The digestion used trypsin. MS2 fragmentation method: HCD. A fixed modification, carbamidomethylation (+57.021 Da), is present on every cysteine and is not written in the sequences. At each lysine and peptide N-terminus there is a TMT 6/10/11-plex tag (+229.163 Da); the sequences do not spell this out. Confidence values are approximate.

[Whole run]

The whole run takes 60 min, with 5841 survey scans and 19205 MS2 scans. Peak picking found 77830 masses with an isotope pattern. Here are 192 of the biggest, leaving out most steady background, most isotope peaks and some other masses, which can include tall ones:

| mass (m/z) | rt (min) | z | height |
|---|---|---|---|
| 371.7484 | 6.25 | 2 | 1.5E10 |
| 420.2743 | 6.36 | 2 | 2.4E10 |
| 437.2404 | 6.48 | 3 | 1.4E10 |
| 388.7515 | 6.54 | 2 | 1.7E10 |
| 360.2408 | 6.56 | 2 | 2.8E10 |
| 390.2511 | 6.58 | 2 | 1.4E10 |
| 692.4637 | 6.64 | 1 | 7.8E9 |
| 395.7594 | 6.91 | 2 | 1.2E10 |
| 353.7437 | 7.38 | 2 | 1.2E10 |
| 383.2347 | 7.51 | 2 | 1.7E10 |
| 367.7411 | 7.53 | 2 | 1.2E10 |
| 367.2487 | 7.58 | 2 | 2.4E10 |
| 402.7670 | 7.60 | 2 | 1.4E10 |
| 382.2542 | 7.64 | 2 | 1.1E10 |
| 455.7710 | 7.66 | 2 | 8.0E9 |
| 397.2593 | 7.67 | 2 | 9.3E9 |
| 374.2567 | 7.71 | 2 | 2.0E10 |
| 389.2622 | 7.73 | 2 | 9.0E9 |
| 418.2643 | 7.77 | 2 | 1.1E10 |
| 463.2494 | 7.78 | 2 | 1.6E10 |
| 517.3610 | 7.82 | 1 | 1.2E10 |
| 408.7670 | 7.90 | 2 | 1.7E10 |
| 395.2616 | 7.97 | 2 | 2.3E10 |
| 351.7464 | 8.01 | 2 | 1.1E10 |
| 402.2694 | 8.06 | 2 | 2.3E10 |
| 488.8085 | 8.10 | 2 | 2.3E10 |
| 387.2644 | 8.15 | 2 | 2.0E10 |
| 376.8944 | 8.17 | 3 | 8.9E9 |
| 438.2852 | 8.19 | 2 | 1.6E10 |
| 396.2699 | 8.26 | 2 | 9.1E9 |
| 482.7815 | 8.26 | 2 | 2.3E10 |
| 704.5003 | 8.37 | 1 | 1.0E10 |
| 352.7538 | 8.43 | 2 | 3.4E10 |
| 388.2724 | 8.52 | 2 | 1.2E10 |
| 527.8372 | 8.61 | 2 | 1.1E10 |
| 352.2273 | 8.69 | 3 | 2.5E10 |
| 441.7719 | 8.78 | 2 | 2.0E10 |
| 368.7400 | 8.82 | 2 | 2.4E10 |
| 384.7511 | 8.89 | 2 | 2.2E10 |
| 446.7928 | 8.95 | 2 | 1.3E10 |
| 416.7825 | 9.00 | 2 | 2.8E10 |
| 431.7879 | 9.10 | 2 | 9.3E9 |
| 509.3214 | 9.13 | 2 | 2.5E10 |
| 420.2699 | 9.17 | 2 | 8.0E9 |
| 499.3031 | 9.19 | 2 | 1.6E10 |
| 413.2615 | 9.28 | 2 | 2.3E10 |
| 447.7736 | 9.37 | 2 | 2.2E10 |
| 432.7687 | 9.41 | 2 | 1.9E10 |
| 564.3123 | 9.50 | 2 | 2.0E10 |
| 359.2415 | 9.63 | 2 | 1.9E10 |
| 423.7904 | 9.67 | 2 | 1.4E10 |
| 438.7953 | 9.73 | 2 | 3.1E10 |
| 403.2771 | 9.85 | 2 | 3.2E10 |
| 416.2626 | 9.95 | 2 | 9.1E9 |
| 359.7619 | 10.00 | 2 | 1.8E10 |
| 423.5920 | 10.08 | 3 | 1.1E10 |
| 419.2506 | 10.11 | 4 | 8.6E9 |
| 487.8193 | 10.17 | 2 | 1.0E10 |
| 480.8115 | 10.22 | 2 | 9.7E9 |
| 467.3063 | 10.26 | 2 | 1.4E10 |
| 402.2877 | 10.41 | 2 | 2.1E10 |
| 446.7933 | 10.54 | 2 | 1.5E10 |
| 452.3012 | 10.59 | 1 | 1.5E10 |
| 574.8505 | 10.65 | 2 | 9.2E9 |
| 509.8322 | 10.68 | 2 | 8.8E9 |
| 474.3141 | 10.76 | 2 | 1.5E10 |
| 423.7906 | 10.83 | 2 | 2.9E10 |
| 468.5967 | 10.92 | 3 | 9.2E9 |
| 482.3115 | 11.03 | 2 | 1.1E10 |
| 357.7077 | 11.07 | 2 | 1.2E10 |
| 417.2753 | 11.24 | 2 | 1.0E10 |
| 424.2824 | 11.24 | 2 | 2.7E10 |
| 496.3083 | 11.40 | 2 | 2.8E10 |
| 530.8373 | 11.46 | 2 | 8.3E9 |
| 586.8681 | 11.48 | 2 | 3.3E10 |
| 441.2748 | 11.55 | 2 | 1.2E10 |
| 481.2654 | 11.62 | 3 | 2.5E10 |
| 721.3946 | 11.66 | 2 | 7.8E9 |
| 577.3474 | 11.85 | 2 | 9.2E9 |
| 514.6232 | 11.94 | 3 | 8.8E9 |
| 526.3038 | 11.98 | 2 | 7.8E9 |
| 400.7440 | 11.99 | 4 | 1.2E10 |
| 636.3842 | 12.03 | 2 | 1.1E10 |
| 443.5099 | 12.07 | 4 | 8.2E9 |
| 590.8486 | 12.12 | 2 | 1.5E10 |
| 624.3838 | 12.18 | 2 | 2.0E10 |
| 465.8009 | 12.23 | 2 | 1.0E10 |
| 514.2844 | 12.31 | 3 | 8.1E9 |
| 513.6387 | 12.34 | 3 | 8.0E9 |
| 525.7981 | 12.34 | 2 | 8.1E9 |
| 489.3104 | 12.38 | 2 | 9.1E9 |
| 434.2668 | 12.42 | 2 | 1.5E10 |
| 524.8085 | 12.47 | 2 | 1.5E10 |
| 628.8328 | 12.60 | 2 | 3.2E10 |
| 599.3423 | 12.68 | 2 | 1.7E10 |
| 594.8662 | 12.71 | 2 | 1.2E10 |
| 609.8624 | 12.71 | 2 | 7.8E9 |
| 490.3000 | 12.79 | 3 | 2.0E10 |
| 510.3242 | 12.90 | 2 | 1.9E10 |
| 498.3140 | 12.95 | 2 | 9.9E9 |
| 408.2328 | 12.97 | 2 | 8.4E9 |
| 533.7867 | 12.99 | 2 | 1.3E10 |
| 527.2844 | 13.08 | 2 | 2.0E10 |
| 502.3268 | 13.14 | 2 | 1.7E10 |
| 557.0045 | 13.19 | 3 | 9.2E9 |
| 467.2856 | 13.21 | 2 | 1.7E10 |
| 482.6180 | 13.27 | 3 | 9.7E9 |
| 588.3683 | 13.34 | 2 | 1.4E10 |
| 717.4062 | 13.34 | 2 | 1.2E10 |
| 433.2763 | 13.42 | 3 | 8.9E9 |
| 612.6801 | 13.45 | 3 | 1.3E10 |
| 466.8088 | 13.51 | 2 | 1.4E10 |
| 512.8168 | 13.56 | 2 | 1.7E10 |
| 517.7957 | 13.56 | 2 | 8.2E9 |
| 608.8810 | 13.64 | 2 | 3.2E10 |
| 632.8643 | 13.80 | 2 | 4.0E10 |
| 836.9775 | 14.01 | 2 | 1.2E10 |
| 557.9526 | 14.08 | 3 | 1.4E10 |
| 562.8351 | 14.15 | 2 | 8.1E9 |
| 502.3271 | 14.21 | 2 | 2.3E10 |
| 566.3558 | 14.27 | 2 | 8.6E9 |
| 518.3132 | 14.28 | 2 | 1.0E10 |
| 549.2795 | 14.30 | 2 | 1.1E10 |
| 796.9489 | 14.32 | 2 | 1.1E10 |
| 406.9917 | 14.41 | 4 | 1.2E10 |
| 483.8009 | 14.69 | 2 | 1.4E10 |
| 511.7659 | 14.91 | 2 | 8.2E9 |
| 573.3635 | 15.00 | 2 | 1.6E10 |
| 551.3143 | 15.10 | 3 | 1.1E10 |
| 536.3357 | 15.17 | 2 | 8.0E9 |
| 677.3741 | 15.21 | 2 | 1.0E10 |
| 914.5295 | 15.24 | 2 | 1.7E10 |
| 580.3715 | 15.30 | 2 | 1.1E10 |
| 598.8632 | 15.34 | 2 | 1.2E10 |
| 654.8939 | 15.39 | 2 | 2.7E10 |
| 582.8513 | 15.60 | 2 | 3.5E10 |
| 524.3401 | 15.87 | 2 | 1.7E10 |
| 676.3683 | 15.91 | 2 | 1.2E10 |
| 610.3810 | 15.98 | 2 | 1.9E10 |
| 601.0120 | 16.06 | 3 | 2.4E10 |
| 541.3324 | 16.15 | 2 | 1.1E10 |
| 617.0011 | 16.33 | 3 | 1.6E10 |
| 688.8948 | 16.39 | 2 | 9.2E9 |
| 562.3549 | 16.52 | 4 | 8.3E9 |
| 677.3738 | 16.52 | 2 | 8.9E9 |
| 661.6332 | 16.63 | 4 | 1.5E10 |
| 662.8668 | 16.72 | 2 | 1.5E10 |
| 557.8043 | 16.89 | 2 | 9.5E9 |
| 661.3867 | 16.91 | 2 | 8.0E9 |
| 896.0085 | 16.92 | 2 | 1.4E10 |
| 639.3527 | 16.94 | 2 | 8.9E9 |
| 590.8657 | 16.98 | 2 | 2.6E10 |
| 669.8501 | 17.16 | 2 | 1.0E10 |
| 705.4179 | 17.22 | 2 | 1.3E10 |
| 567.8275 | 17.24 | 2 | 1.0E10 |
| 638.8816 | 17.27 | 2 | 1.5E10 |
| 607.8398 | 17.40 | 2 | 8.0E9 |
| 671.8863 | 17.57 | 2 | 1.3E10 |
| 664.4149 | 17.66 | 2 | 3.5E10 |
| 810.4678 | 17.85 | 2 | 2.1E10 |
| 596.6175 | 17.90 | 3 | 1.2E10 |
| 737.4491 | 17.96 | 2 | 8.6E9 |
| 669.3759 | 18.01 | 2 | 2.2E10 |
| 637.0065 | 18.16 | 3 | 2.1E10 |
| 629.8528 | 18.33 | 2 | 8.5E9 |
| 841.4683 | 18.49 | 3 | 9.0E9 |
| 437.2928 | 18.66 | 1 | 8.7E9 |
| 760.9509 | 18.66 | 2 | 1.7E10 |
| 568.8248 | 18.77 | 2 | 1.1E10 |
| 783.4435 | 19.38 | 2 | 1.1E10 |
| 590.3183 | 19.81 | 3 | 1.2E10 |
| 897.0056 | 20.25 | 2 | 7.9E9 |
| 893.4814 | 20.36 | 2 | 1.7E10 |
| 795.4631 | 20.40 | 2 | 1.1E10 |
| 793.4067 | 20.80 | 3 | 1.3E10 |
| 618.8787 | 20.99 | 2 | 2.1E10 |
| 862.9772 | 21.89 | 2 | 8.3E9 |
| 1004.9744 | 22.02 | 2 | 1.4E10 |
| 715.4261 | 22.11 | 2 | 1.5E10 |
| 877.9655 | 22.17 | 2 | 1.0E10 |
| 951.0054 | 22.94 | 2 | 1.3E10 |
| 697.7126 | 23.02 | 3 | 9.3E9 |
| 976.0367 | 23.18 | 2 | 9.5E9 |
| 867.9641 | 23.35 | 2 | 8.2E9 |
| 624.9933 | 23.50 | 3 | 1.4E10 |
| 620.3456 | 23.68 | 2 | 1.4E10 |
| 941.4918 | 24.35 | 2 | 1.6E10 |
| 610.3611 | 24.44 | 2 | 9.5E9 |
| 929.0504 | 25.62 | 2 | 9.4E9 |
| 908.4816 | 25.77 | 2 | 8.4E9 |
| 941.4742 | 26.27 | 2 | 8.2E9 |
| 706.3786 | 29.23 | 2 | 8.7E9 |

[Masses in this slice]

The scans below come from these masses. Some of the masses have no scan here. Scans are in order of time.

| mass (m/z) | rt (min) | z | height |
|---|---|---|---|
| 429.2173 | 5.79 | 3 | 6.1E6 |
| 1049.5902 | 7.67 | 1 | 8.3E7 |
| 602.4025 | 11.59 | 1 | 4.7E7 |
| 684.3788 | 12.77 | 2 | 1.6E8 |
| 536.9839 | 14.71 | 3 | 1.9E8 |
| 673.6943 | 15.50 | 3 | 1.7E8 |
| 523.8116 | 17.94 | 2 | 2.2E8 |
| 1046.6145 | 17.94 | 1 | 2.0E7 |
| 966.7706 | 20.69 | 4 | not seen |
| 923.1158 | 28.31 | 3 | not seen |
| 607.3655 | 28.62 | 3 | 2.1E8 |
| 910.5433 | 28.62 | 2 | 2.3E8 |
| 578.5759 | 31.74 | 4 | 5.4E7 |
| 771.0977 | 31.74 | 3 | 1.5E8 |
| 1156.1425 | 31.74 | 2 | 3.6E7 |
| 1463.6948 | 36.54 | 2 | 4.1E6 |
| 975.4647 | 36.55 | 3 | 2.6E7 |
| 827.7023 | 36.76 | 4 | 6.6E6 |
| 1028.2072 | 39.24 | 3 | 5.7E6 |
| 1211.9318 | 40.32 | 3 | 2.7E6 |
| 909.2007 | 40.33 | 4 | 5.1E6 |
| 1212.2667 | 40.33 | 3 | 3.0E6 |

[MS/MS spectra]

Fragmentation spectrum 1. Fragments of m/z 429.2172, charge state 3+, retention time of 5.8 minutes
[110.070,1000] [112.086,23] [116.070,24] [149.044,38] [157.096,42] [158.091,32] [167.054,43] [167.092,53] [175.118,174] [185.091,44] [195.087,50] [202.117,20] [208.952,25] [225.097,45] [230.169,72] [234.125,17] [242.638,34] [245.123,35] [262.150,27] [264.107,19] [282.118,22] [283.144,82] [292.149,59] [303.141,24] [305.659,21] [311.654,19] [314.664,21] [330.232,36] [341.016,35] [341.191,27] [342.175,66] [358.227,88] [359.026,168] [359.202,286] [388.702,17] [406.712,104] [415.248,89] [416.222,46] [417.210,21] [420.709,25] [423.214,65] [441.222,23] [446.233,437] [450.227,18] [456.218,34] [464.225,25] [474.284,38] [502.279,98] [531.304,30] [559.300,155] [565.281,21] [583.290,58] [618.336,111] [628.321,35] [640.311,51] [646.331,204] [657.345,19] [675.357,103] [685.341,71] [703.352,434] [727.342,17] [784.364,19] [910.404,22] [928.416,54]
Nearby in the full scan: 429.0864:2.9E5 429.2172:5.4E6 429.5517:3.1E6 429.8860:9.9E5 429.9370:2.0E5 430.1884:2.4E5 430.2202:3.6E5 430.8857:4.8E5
Fragment ions: {"y1 +R": 175.118, "y2 +S": 262.150, "y3 +P": 359.202, "y4 +S": 446.233, "y5 +H": 583.290, "y5²⁺": 292.149, "y6 +G": 640.311, "y7 +S": 727.342, "y8 +G": 784.364, "y10 +GS": 928.416, "b1 +Q": 358.227, "b2 +G": 415.248, "b3 +S": 502.279, "b4 +G": 559.300, "b5 +S": 646.331, "b6 +G": 703.352, "b7²⁺ +H": 420.709, "b8²⁺ +S": 464.225, "y1-NH3": 158.091, "y2-NH3": 245.123, "y3-H2O": 341.191, "y3-NH3": 342.175, "y5-H2O": 565.281, "y5-H2O²⁺": 283.144, "y6-H2O²⁺": 311.654, "b5-H2O": 628.321, "b6-H2O": 685.341, "a1": 330.232, "a3": 474.284, "a4": 531.304, "a5": 618.336, "a6": 675.357, "parent-H2O³⁺": 423.214, "internal SP-CO": 157.096, "internal GH-CO": 167.092, "internal SP": 185.091, "internal GH": 195.087, "internal HS": 225.097, "internal SGH-H2O": 264.107, "internal SGH": 282.118, "Imm-H": 110.070, "Imm-R-NH3": 112.086, "tag ion": 230.169}
ID: QGSGSGHSPSR
Probability: 99%
Other possibilities: none found

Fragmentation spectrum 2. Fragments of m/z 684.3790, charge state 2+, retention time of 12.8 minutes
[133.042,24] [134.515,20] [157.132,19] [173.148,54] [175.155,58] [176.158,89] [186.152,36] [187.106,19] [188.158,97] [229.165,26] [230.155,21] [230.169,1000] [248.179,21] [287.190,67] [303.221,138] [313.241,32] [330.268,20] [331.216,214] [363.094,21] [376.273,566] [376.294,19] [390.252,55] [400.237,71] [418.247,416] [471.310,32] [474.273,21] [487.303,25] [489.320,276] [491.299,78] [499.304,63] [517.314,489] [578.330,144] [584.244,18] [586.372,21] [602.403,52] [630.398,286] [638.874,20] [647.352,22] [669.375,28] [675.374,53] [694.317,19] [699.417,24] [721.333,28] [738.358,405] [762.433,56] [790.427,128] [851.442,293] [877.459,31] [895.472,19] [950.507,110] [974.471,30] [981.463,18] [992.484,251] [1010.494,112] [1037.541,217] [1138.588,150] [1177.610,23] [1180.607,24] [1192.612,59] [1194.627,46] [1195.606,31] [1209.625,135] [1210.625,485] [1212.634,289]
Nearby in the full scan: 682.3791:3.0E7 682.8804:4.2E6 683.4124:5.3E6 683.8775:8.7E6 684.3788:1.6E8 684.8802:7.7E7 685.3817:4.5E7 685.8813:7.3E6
Fragment ions: {"y1 +K": 376.273, "y2 +D": 491.299, "y3 +S": 578.330, "y4 +C": 738.358, "y5 +I": 851.442, "y6 +V": 950.507, "y7 +S": 1037.541, "b1 +T": 331.216, "b2 +S": 418.247, "b3 +V": 517.314, "b4 +I": 630.398, "b5 +C": 790.427, "b6 +S": 877.459, "b7 +D": 992.484, "y2-NH3": 474.273, "y4-NH3": 721.333, "b2-H2O": 400.237, "b3-H2O": 499.304, "b7-H2O": 974.471, "a1": 303.221, "a2": 390.252, "a3": 489.320, "a4": 602.403, "a5": 762.433, "parent-H2O²⁺": 675.374, "internal SV": 187.106, "internal CSD": 363.094, "Imm-C(cam)": 133.042, "tag ion": 230.169}
ID: TSVICSDK
Probability: 99%
Other possibilities: none found

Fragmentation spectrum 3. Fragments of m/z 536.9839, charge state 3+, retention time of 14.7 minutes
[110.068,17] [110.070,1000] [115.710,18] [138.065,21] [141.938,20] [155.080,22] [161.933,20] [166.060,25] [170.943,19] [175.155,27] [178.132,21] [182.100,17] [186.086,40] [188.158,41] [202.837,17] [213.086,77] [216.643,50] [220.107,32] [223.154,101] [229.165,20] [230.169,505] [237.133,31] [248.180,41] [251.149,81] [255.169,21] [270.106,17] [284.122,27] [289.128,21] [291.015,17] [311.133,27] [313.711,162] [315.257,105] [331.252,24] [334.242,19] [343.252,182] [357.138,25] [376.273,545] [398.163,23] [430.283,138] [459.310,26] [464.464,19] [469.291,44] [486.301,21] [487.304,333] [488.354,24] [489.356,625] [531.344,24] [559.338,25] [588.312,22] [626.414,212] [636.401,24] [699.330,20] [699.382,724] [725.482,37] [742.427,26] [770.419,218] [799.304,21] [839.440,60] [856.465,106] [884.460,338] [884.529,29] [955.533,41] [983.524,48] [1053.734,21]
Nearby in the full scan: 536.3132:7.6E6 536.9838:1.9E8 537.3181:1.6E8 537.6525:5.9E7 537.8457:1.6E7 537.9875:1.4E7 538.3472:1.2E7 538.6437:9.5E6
Fragment ions: {"y1 +K": 376.273, "y2 +L": 489.356, "y3 +H": 626.414, "y3²⁺": 313.711, "y4 +V": 725.482, "b1 +I": 343.252, "b2 +S": 430.283, "b3 +G": 487.304, "b5 +PD": 699.382, "b6 +A": 770.419, "b7 +N": 884.460, "b8 +V": 983.524, "b3-H2O": 469.291, "a1": 315.257, "a3": 459.310, "a6": 742.427, "a7": 856.465, "a8": 955.533, "internal GP": 155.080, "internal AN": 186.086, "internal PD": 213.086, "internal HL-CO": 223.154, "internal VH": 237.133, "internal HL": 251.149, "internal GPD": 270.106, "internal PDA": 284.122, "internal SGPD": 357.138, "internal PDAN": 398.163, "Imm-H": 110.070, "tag ion": 230.169}
ID: ISGPDANVHLK
Probability: 99%
Other possibilities: none found

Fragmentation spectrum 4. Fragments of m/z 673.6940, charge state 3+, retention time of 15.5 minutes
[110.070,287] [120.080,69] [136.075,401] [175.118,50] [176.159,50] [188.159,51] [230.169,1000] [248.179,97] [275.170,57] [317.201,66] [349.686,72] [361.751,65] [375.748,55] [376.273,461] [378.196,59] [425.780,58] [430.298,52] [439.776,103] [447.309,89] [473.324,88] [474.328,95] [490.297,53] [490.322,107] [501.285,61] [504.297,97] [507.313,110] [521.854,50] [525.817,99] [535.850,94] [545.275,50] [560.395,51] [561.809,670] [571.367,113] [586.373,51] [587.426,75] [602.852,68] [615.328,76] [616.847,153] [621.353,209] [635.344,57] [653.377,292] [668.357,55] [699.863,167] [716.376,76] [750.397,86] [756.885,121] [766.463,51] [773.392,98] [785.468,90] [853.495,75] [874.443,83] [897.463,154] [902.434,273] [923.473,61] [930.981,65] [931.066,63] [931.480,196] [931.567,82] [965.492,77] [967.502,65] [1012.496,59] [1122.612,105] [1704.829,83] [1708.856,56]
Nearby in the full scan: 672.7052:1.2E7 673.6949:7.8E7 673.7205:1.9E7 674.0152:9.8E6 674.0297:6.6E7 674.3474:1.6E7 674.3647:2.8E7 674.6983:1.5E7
Fragment ions: {"y1 +K": 376.273, "y2 +M": 507.313, "y3 +N": 621.353, "y4 +E": 750.397, "y5 +F": 897.463, "y6 +D": 1012.496, "b1 +K": 587.426, "b2²⁺ +Y": 375.748, "b3²⁺ +Q": 439.776, "b4²⁺ +E": 504.297, "b5 +D": 1122.612, "b5²⁺": 561.809, "b6²⁺ +F": 635.344, "b7²⁺ +E": 699.863, "b8²⁺ +N": 756.885, "Imm-F": 120.080, "Imm-Y": 136.075, "tag ion": 230.169}
ID: KYQEDFENMK
Probability: 99%
Other possibilities: none found

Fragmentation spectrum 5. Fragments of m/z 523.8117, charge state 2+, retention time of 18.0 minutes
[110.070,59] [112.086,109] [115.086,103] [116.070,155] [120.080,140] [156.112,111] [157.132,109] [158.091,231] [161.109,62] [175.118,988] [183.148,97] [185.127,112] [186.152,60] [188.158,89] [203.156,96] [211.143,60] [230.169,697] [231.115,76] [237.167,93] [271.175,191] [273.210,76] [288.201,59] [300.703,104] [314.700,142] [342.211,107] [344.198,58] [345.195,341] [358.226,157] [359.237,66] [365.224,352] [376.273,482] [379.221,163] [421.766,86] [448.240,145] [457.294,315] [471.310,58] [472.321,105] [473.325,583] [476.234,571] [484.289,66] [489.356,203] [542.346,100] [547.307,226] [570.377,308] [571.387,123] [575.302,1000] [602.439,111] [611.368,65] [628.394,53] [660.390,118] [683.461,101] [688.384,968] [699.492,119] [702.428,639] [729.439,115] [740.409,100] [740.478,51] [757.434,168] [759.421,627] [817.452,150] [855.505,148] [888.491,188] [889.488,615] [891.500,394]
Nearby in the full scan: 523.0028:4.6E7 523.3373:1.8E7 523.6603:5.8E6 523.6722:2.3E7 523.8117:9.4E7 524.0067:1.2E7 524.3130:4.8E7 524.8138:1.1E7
Fragment ions: {"y1 +R": 175.118, "y2 +L": 288.201, "y3 +A": 359.237, "y4 +L": 472.321, "y5 +V": 571.387, "y6 +M": 702.428, "b1 +D": 345.195, "b2 +M": 476.234, "b3 +V": 575.302, "b4 +L": 688.384, "b5 +A": 759.421, "y1-NH3": 158.091, "y2-NH3": 271.175, "y3-NH3": 342.211, "a2": 448.240, "a3": 547.307, "a4": 660.390, "internal LA-CO": 157.132, "internal LA": 185.127, "internal MV": 231.115, "internal MVL": 344.198, "Imm-R-NH3": 112.086, "tag ion": 230.169}
ID: DMVLALR
Probability: 99%
Other possibilities: none found

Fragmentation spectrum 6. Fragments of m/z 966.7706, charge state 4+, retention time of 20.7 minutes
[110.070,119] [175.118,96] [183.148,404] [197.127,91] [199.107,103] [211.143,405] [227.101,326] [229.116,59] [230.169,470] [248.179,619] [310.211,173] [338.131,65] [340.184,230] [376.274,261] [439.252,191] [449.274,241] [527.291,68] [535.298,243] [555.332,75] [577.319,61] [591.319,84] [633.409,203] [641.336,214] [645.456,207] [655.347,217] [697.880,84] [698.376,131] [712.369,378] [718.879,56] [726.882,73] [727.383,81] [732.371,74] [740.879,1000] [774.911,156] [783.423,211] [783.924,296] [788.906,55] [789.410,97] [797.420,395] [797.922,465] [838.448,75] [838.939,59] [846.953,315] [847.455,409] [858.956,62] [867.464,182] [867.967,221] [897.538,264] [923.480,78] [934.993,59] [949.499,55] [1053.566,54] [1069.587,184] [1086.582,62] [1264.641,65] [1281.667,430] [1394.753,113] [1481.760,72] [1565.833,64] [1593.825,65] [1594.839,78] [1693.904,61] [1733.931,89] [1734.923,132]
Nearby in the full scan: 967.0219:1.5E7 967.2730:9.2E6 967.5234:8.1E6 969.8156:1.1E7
Fragment ions: {"y1 +K": 376.274, "y4 +GVT": 633.409, "y10": 1281.667, "y10²⁺": 641.336, "y11 +L": 1394.753, "y11²⁺": 697.880, "b8²⁺": 698.376, "b26²⁺": 1693.904, "y10-NH3": 1264.641, "tag ion": 230.169}
ID: YSGCLKDIEISRTPYNILSSPDYVGVTK with an M+1 precursor
Probability: 45%
Other possibilities: other (prob. 55%)

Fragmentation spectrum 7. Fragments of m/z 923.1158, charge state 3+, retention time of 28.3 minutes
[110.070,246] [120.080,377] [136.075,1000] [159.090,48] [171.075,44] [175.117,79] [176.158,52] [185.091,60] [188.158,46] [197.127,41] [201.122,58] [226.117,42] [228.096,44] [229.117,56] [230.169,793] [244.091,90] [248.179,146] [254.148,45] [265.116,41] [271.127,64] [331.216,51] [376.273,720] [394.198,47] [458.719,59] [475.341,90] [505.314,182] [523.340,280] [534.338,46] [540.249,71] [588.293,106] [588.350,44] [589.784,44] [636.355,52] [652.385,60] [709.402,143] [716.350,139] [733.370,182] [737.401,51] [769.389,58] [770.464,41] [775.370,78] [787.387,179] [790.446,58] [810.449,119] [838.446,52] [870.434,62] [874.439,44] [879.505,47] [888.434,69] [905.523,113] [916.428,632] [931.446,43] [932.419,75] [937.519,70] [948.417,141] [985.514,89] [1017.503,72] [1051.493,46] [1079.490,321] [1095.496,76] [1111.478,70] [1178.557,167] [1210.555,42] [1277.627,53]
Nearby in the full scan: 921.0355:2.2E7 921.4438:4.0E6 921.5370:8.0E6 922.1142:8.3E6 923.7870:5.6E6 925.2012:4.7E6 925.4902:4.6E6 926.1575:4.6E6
Fragment ions: {"y1 +K": 376.273, "y2 +E": 505.314, "y3 +M": 636.355, "y4 +T": 737.401, "y5 +T": 838.446, "y6 +F": 985.514, "b3 +WGD": 588.293, "b5 +AG": 716.350, "b6 +A": 787.387, "b7 +E": 916.428, "b8 +Y": 1079.490, "b9 +V": 1178.557, "a7": 888.434, "a8": 1051.493, "internal GDA": 244.091, "Imm-F": 120.080, "Imm-Y": 136.075, "Imm-W": 159.090, "tag ion": 230.169}
ID: WGDAGAEYVMESTGVFTTMEK
Probability: 90%
Other possibilities: none found

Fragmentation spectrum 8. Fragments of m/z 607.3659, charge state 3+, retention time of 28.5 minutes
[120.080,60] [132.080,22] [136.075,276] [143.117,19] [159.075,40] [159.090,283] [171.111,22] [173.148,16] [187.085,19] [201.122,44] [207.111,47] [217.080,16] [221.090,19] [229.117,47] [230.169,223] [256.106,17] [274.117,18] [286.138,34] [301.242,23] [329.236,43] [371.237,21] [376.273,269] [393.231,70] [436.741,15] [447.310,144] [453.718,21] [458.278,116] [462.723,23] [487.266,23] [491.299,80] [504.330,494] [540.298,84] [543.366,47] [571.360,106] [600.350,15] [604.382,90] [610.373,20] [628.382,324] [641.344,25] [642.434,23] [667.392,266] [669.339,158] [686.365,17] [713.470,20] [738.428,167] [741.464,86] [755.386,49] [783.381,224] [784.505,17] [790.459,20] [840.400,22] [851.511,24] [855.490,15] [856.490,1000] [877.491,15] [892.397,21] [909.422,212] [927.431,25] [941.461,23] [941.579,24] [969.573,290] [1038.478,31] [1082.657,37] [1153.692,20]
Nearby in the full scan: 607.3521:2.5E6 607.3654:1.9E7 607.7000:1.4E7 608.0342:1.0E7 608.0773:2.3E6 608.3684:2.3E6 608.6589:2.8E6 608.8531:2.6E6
Fragment ions: {"y1 +K": 376.273, "y2 +A": 447.310, "y3 +G": 504.330, "y4 +Y": 667.392, "y5 +A": 738.428, "y6 +L": 851.511, "b1 +V": 329.236, "b2 +E": 458.278, "b3 +L": 571.360, "b4 +G": 628.382, "b5 +I": 741.464, "b6 +D": 856.490, "b7 +L": 969.573, "b8 +L": 1082.657, "b9 +A": 1153.692, "b4-H2O": 610.373, "a1": 301.242, "a3": 543.366, "a5": 713.470, "a7": 941.579, "internal LG-CO": 143.117, "internal LG": 171.111, "internal ID-CO": 201.122, "internal YG": 221.090, "internal ID": 229.117, "internal GID": 286.138, "Imm-Y": 136.075, "tag ion": 230.169}
ID: VELGIDLLAYGAK
Probability: 99%
Other possibilities: none found

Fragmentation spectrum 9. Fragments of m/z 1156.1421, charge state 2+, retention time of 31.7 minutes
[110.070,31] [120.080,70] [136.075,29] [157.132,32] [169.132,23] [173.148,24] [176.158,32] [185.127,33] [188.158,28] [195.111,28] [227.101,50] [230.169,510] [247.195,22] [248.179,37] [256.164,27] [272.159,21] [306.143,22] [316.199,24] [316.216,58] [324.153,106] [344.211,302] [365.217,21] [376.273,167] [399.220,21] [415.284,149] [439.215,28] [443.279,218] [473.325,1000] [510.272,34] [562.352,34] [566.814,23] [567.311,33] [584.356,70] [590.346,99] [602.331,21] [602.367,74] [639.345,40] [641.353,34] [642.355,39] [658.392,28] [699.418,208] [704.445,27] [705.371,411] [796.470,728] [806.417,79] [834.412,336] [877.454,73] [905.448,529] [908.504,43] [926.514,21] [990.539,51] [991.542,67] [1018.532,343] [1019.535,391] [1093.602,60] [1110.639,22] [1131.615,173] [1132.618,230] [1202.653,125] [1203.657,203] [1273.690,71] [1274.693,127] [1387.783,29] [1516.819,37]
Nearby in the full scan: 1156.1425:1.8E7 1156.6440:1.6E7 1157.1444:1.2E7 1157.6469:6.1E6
Fragment ions: {"y1 +K": 376.273, "y2 +P": 473.325, "y3 +E": 602.367, "y4 +P": 699.418, "y5 +P": 796.470, "b1 +N": 344.211, "b2 +V": 443.279, "b3 +F": 590.346, "b4 +D": 705.371, "b5 +E": 834.412, "b6 +A": 905.448, "b7 +I": 1018.532, "b8 +L": 1131.615, "b9 +A": 1202.653, "b10 +A": 1273.690, "y3-H2O": 584.356, "a1": 316.216, "a2": 415.284, "a3": 562.352, "a5": 806.417, "a6": 877.454, "a7": 990.539, "internal AI-CO": 157.132, "internal AI": 185.127, "internal PP": 195.111, "internal EP": 227.101, "internal LAA": 256.164, "internal EPP-H2O": 306.143, "internal EPP": 324.153, "Imm-F": 120.080, "tag ion": 230.169, "b7+i": 1019.535, "b8+i": 1132.618}
ID: NVFDEAILAALEPPEPK
Probability: 99%
Other possibilities: none found

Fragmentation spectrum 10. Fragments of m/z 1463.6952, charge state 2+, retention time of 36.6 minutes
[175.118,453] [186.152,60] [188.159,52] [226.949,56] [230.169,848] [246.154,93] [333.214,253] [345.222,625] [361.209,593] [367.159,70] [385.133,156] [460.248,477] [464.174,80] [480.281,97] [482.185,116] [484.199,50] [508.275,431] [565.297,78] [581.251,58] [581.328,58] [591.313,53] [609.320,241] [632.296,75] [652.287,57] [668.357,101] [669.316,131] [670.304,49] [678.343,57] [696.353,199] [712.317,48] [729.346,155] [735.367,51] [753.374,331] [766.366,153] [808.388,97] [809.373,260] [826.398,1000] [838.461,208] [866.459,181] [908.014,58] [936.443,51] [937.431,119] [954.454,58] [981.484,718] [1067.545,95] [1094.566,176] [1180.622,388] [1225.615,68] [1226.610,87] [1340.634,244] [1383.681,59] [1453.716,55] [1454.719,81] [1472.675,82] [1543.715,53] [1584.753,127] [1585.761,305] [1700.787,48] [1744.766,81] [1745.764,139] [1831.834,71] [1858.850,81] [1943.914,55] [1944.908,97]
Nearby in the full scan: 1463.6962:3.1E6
Fragment ions: {"y1 +R": 175.118, "y2 +A": 246.154, "y3 +V": 345.222, "y4 +D": 460.248, "y6 +GD": 632.296, "y7 +P": 729.346, "y8 +P": 826.398, "y9 +Q": 954.454, "y10 +L": 1067.545, "y11 +I": 1180.622, "y14 +ASD": 1453.716, "y15 +M": 1584.753, "y18 +LMD": 1943.914, "b1 +M": 361.209, "b2 +F": 508.275, "b3 +T": 609.320, "b4 +S": 696.353, "b5 +G": 753.374, "b6 +I": 866.459, "b7 +D": 981.484, "b8 +L": 1094.566, "b9 +M": 1225.615, "b10 +D": 1340.634, "b14": 1744.766, "y7-NH3": 712.317, "y8-H2O": 808.388, "y8-NH3": 809.373, "y9-H2O": 936.443, "y9-NH3": 937.431, "b3-H2O": 591.313, "b4-H2O": 678.343, "b5-H2O": 735.367, "a1": 333.214, "a2": 480.281, "a3": 581.328, "a4": 668.357, "a6": 838.461, "internal PPGD": 367.159, "internal PGDD": 385.133, "internal PPGDD": 482.185, "internal PGDDV": 484.199, "internal PPGDDV": 581.251, "tag ion": 230.169, "b9+i": 1226.610, "y14+i": 1454.719, "y15+i": 1585.761, "b14+i": 1745.764, "y18+i": 1944.908}
ID: MFTSGIDLMDMASDILQPPGDDVAR with an M+2 precursor
Probability: 99%
Other possibilities: none found

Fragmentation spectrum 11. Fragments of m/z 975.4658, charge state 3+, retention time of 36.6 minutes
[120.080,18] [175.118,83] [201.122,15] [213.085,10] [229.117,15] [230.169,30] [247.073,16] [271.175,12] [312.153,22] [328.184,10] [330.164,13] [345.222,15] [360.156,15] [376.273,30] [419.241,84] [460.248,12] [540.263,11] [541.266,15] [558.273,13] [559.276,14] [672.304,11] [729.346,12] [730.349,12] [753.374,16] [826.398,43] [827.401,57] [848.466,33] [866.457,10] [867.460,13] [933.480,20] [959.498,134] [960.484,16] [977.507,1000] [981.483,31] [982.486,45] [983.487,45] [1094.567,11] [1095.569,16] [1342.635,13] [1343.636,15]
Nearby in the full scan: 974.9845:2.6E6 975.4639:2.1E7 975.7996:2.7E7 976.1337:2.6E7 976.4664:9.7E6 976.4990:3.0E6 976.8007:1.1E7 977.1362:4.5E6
Fragment ions: {"y1 +R": 175.118, "y3 +VA": 345.222, "y4 +D": 460.248, "y7 +PGD": 729.346, "y8 +P": 826.398, "b5": 753.374, "b6 +I": 866.457, "b7 +D": 981.483, "b8 +L": 1094.567, "Imm-F": 120.080, "tag ion": 230.169}
ID: MFTSGIDLMDMASDILQPPGDDVAR
Probability: 90%
Other possibilities: none found

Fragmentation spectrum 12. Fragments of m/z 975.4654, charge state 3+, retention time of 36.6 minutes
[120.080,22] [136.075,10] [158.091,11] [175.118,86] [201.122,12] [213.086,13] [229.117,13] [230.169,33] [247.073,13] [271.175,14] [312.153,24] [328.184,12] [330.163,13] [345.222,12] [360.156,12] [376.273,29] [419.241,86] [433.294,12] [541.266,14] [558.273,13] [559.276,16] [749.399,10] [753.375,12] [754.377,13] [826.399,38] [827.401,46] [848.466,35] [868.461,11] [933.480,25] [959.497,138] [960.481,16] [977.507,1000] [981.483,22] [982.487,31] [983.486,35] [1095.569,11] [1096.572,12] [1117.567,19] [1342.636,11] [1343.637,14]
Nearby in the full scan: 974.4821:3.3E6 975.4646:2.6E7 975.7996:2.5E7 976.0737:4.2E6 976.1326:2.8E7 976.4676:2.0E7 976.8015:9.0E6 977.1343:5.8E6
Same precursor as scan 11 and at about the same time. Recurring here: scan 11's b5, b7, y1, y3 and y8.
Fragment ions: {"y1 +R": 175.118, "y3 +VA": 345.222, "y8": 826.399, "b5": 753.375, "b7 +ID": 981.483, "y1-NH3": 158.091, "Imm-F": 120.080, "tag ion": 230.169}
ID: MFTSGIDLMDMASDILQPPGDDVAR
Probability: 60%
Other possibilities: other (prob. 40%)

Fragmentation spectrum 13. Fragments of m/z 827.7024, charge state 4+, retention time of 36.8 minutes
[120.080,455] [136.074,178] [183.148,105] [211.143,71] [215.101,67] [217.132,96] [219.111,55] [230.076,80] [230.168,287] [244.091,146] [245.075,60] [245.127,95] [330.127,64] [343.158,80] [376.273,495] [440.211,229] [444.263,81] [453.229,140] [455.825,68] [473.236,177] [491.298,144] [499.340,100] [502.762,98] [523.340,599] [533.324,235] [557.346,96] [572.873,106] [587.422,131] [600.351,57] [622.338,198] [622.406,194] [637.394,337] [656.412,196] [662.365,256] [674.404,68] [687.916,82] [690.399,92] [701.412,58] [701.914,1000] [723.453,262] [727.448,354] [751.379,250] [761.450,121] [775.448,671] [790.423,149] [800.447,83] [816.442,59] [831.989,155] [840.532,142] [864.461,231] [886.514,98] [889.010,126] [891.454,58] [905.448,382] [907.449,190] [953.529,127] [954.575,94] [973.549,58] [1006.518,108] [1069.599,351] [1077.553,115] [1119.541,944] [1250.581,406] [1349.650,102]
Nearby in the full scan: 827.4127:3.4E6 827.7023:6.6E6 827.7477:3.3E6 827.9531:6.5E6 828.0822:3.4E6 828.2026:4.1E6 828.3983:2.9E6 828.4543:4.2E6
Fragment ions: {"y1 +K": 376.273, "y2 +D": 491.298, "y3 +M": 622.338, "y4 +E": 751.379, "y5 +L": 864.461, "b1 +K": 587.422, "b4²⁺ +PLI": 455.825, "b5²⁺ +S": 499.340, "b6²⁺ +F": 572.873, "b7²⁺ +E": 637.394, "b8²⁺ +E": 701.914, "b9²⁺ +F": 775.448, "b10²⁺ +I": 831.989, "b11²⁺ +N": 889.010, "b12²⁺ +E": 953.529, "internal LND": 343.158, "internal PLND": 440.211, "internal VLEM": 473.236, "Imm-F": 120.080, "tag ion": 230.168}
ID: KPLISFEEFINEPLNDVLEMDK
Probability: 99%
Other possibilities: none found

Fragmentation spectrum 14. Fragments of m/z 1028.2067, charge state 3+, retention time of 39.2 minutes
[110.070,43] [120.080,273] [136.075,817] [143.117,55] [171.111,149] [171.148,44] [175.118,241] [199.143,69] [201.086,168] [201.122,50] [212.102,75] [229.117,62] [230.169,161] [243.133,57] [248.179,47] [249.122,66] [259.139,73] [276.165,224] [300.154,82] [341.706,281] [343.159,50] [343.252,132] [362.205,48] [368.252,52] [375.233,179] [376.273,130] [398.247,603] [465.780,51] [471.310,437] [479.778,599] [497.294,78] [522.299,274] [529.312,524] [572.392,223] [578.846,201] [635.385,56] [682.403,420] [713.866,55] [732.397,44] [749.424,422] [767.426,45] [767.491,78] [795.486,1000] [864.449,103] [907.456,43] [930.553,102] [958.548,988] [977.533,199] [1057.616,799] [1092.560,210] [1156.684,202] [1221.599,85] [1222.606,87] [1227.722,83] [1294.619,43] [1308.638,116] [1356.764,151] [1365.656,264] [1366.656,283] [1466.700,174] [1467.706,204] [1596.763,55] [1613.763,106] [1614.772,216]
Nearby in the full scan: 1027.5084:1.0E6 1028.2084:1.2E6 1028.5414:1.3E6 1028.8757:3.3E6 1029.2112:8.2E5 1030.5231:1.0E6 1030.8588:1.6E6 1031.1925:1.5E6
Fragment ions: {"y1 +R": 175.118, "y2 +T": 276.165, "y3 +V": 375.233, "y4 +F": 522.299, "y5 +I": 635.385, "y6 +N": 749.424, "y7 +D": 864.449, "y8 +L": 977.533, "y9 +D": 1092.560, "y10 +E": 1221.599, "y11 +S": 1308.638, "y12 +G": 1365.656, "y13 +T": 1466.700, "y14 +F": 1613.763, "b1 +L": 343.252, "b2 +Q": 471.310, "b4 +PN": 682.403, "b5 +L": 795.486, "b6 +Y": 958.548, "b7 +V": 1057.616, "b8 +V": 1156.684, "b9 +A": 1227.722, "b10 +E": 1356.764, "y2-NH3": 259.139, "y6-NH3": 732.397, "a5": 767.491, "a6": 930.553, "internal VA-CO": 143.117, "internal VA": 171.111, "internal VV-CO": 171.148, "internal VV": 199.143, "internal AE": 201.086, "internal VT": 201.122, "internal PN": 212.102, "internal DL": 229.117, "internal EL": 243.133, "internal FT": 249.122, "internal VAE": 300.154, "internal LDN": 343.159, "internal YVV": 362.205, "Imm-F": 120.080, "Imm-Y": 136.075, "tag ion": 230.169, "y10+i": 1222.606, "y12+i": 1366.656, "y13+i": 1467.706}
ID: LQPNLYVVAELFTGSEDLDNIFVTR
Probability: 99%
Other possibilities: none found

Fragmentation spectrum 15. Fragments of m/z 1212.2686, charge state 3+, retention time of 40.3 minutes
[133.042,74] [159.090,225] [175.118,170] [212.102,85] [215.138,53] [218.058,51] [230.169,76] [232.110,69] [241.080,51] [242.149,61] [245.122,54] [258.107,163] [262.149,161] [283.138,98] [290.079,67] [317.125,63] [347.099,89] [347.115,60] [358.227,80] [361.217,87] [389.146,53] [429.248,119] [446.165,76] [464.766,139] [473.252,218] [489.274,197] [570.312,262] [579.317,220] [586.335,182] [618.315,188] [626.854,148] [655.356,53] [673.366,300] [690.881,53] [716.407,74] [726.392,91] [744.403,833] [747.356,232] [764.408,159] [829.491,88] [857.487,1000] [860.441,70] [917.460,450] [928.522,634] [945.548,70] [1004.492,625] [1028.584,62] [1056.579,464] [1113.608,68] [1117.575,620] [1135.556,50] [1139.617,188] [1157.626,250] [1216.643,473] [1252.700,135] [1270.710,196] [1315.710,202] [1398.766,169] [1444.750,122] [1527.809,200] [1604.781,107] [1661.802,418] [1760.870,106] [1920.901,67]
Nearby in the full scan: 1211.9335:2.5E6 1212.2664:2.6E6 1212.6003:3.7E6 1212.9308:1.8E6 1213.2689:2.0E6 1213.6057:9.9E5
Fragment ions: {"y1 +R": 175.118, "y2 +S": 262.149, "y3 +V": 361.217, "y4 +Q": 489.274, "y5 +E": 618.315, "y6 +E": 747.356, "y7 +I": 860.441, "y8 +G": 917.460, "y9 +S": 1004.492, "y10 +L": 1117.575, "y11 +V": 1216.643, "y12 +V": 1315.710, "y13 +E": 1444.750, "y14 +C": 1604.781, "y15 +G": 1661.802, "y16 +V": 1760.870, "y17 +C": 1920.901, "b1 +Q": 358.227, "b2 +D": 473.252, "b3 +L": 586.335, "b4 +S": 673.366, "b5 +A": 744.403, "b6 +I": 857.487, "b7 +A": 928.522, "b8 +Q": 1056.579, "b9 +T": 1157.626, "b10 +L": 1270.710, "b11 +Q": 1398.766, "b12 +E": 1527.809, "y2-NH3": 245.122, "b4-H2O": 655.356, "b5-H2O": 726.392, "b9-H2O": 1139.617, "b10-H2O": 1252.700, "a5": 716.407, "a6": 829.491, "a8": 1028.584, "internal TL": 215.138, "internal GC": 218.058, "internal LQ": 242.149, "internal QE": 258.107, "internal CE": 290.079, "internal CVG": 317.125, "internal GCE": 347.099, "internal WC": 347.115, "internal CEV": 389.146, "internal VGCE": 446.165, "Imm-C(cam)": 133.042, "Imm-W": 159.090, "tag ion": 230.169}
ID: QDLSAIAQTLQEWCVGCEVVLSGIEEQVSR with an M+1 precursor
Probability: 99%
Other possibilities: none found

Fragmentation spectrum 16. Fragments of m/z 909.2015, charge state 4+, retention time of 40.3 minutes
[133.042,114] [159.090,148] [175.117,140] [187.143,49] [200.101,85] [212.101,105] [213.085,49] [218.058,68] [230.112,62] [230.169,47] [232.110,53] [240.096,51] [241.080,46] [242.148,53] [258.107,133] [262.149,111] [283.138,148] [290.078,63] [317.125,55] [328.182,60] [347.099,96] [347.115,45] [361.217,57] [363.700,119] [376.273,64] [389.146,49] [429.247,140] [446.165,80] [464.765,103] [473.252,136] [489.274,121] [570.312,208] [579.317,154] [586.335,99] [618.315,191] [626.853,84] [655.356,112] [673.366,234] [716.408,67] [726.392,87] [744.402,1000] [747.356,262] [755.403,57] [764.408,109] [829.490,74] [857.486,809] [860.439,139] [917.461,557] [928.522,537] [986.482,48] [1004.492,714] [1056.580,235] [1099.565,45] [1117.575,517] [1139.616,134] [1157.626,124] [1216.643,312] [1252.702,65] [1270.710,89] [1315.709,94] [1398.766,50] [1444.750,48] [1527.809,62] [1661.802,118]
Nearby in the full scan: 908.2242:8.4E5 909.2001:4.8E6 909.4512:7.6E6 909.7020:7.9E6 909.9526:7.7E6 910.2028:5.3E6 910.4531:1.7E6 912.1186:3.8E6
Fragment ions: {"y1 +R": 175.117, "y2 +S": 262.149, "y3 +V": 361.217, "y4 +Q": 489.274, "y5 +E": 618.315, "y6 +E": 747.356, "y7 +I": 860.439, "y8 +G": 917.461, "y9 +S": 1004.492, "y10 +L": 1117.575, "y11 +V": 1216.643, "y12 +V": 1315.709, "y13 +E": 1444.750, "y15 +GC": 1661.802, "b2 +QD": 473.252, "b3 +L": 586.335, "b4 +S": 673.366, "b5 +A": 744.402, "b6 +I": 857.486, "b7 +A": 928.522, "b8 +Q": 1056.580, "b9 +T": 1157.626, "b10 +L": 1270.710, "b11 +Q": 1398.766, "b12 +E": 1527.809, "y9-H2O": 986.482, "y10-H2O": 1099.565, "b4-H2O": 655.356, "b5-H2O": 726.392, "b9-H2O": 1139.616, "b10-H2O": 1252.702, "a5": 716.408, "a6": 829.490, "internal AQ": 200.101, "internal QT-H2O": 212.101, "internal GC": 218.058, "internal QT": 230.112, "internal QE-H2O": 240.096, "internal LQ": 242.148, "internal QE": 258.107, "internal CE": 290.078, "internal CVG": 317.125, "internal EVV": 328.182, "internal GCE": 347.099, "internal WC": 347.115, "internal CEV": 389.146, "internal VGCE": 446.165, "Imm-C(cam)": 133.042, "Imm-W": 159.090, "tag ion": 230.169}
ID: QDLSAIAQTLQEWCVGCEVVLSGIEEQVSR
Probability: 99%
Other possibilities: none found

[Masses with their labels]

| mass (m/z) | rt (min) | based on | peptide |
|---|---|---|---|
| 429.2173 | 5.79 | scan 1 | QGSGSGHSPSR |
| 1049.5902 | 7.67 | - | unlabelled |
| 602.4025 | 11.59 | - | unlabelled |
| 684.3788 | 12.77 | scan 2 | TSVICSDK |
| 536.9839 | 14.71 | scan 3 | ISGPDANVHLK |
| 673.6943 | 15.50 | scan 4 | KYQEDFENMK |
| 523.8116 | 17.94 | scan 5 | DMVLALR |
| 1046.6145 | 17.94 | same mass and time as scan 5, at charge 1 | DMVLALR |
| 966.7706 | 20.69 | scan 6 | YSGCLKDIEISRTPYNILSSPDYVGVTK with an M+1 precursor (only a guess) |
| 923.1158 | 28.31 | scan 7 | WGDAGAEYVMESTGVFTTMEK |
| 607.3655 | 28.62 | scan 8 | VELGIDLLAYGAK |
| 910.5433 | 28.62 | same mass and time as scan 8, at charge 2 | VELGIDLLAYGAK |
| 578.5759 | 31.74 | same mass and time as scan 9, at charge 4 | NVFDEAILAALEPPEPK |
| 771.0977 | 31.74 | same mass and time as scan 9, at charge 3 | NVFDEAILAALEPPEPK |
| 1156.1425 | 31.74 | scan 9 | NVFDEAILAALEPPEPK |
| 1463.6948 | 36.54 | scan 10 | MFTSGIDLMDMASDILQPPGDDVAR with an M+2 precursor |
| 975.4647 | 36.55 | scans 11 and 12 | MFTSGIDLMDMASDILQPPGDDVAR |
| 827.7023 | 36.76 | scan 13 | KPLISFEEFINEPLNDVLEMDK |
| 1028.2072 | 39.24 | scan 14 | LQPNLYVVAELFTGSEDLDNIFVTR |
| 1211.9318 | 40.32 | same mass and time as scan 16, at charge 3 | QDLSAIAQTLQEWCVGCEVVLSGIEEQVSR |
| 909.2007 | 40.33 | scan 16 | QDLSAIAQTLQEWCVGCEVVLSGIEEQVSR |
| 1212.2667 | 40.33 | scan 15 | QDLSAIAQTLQEWCVGCEVVLSGIEEQVSR with an M+1 precursor |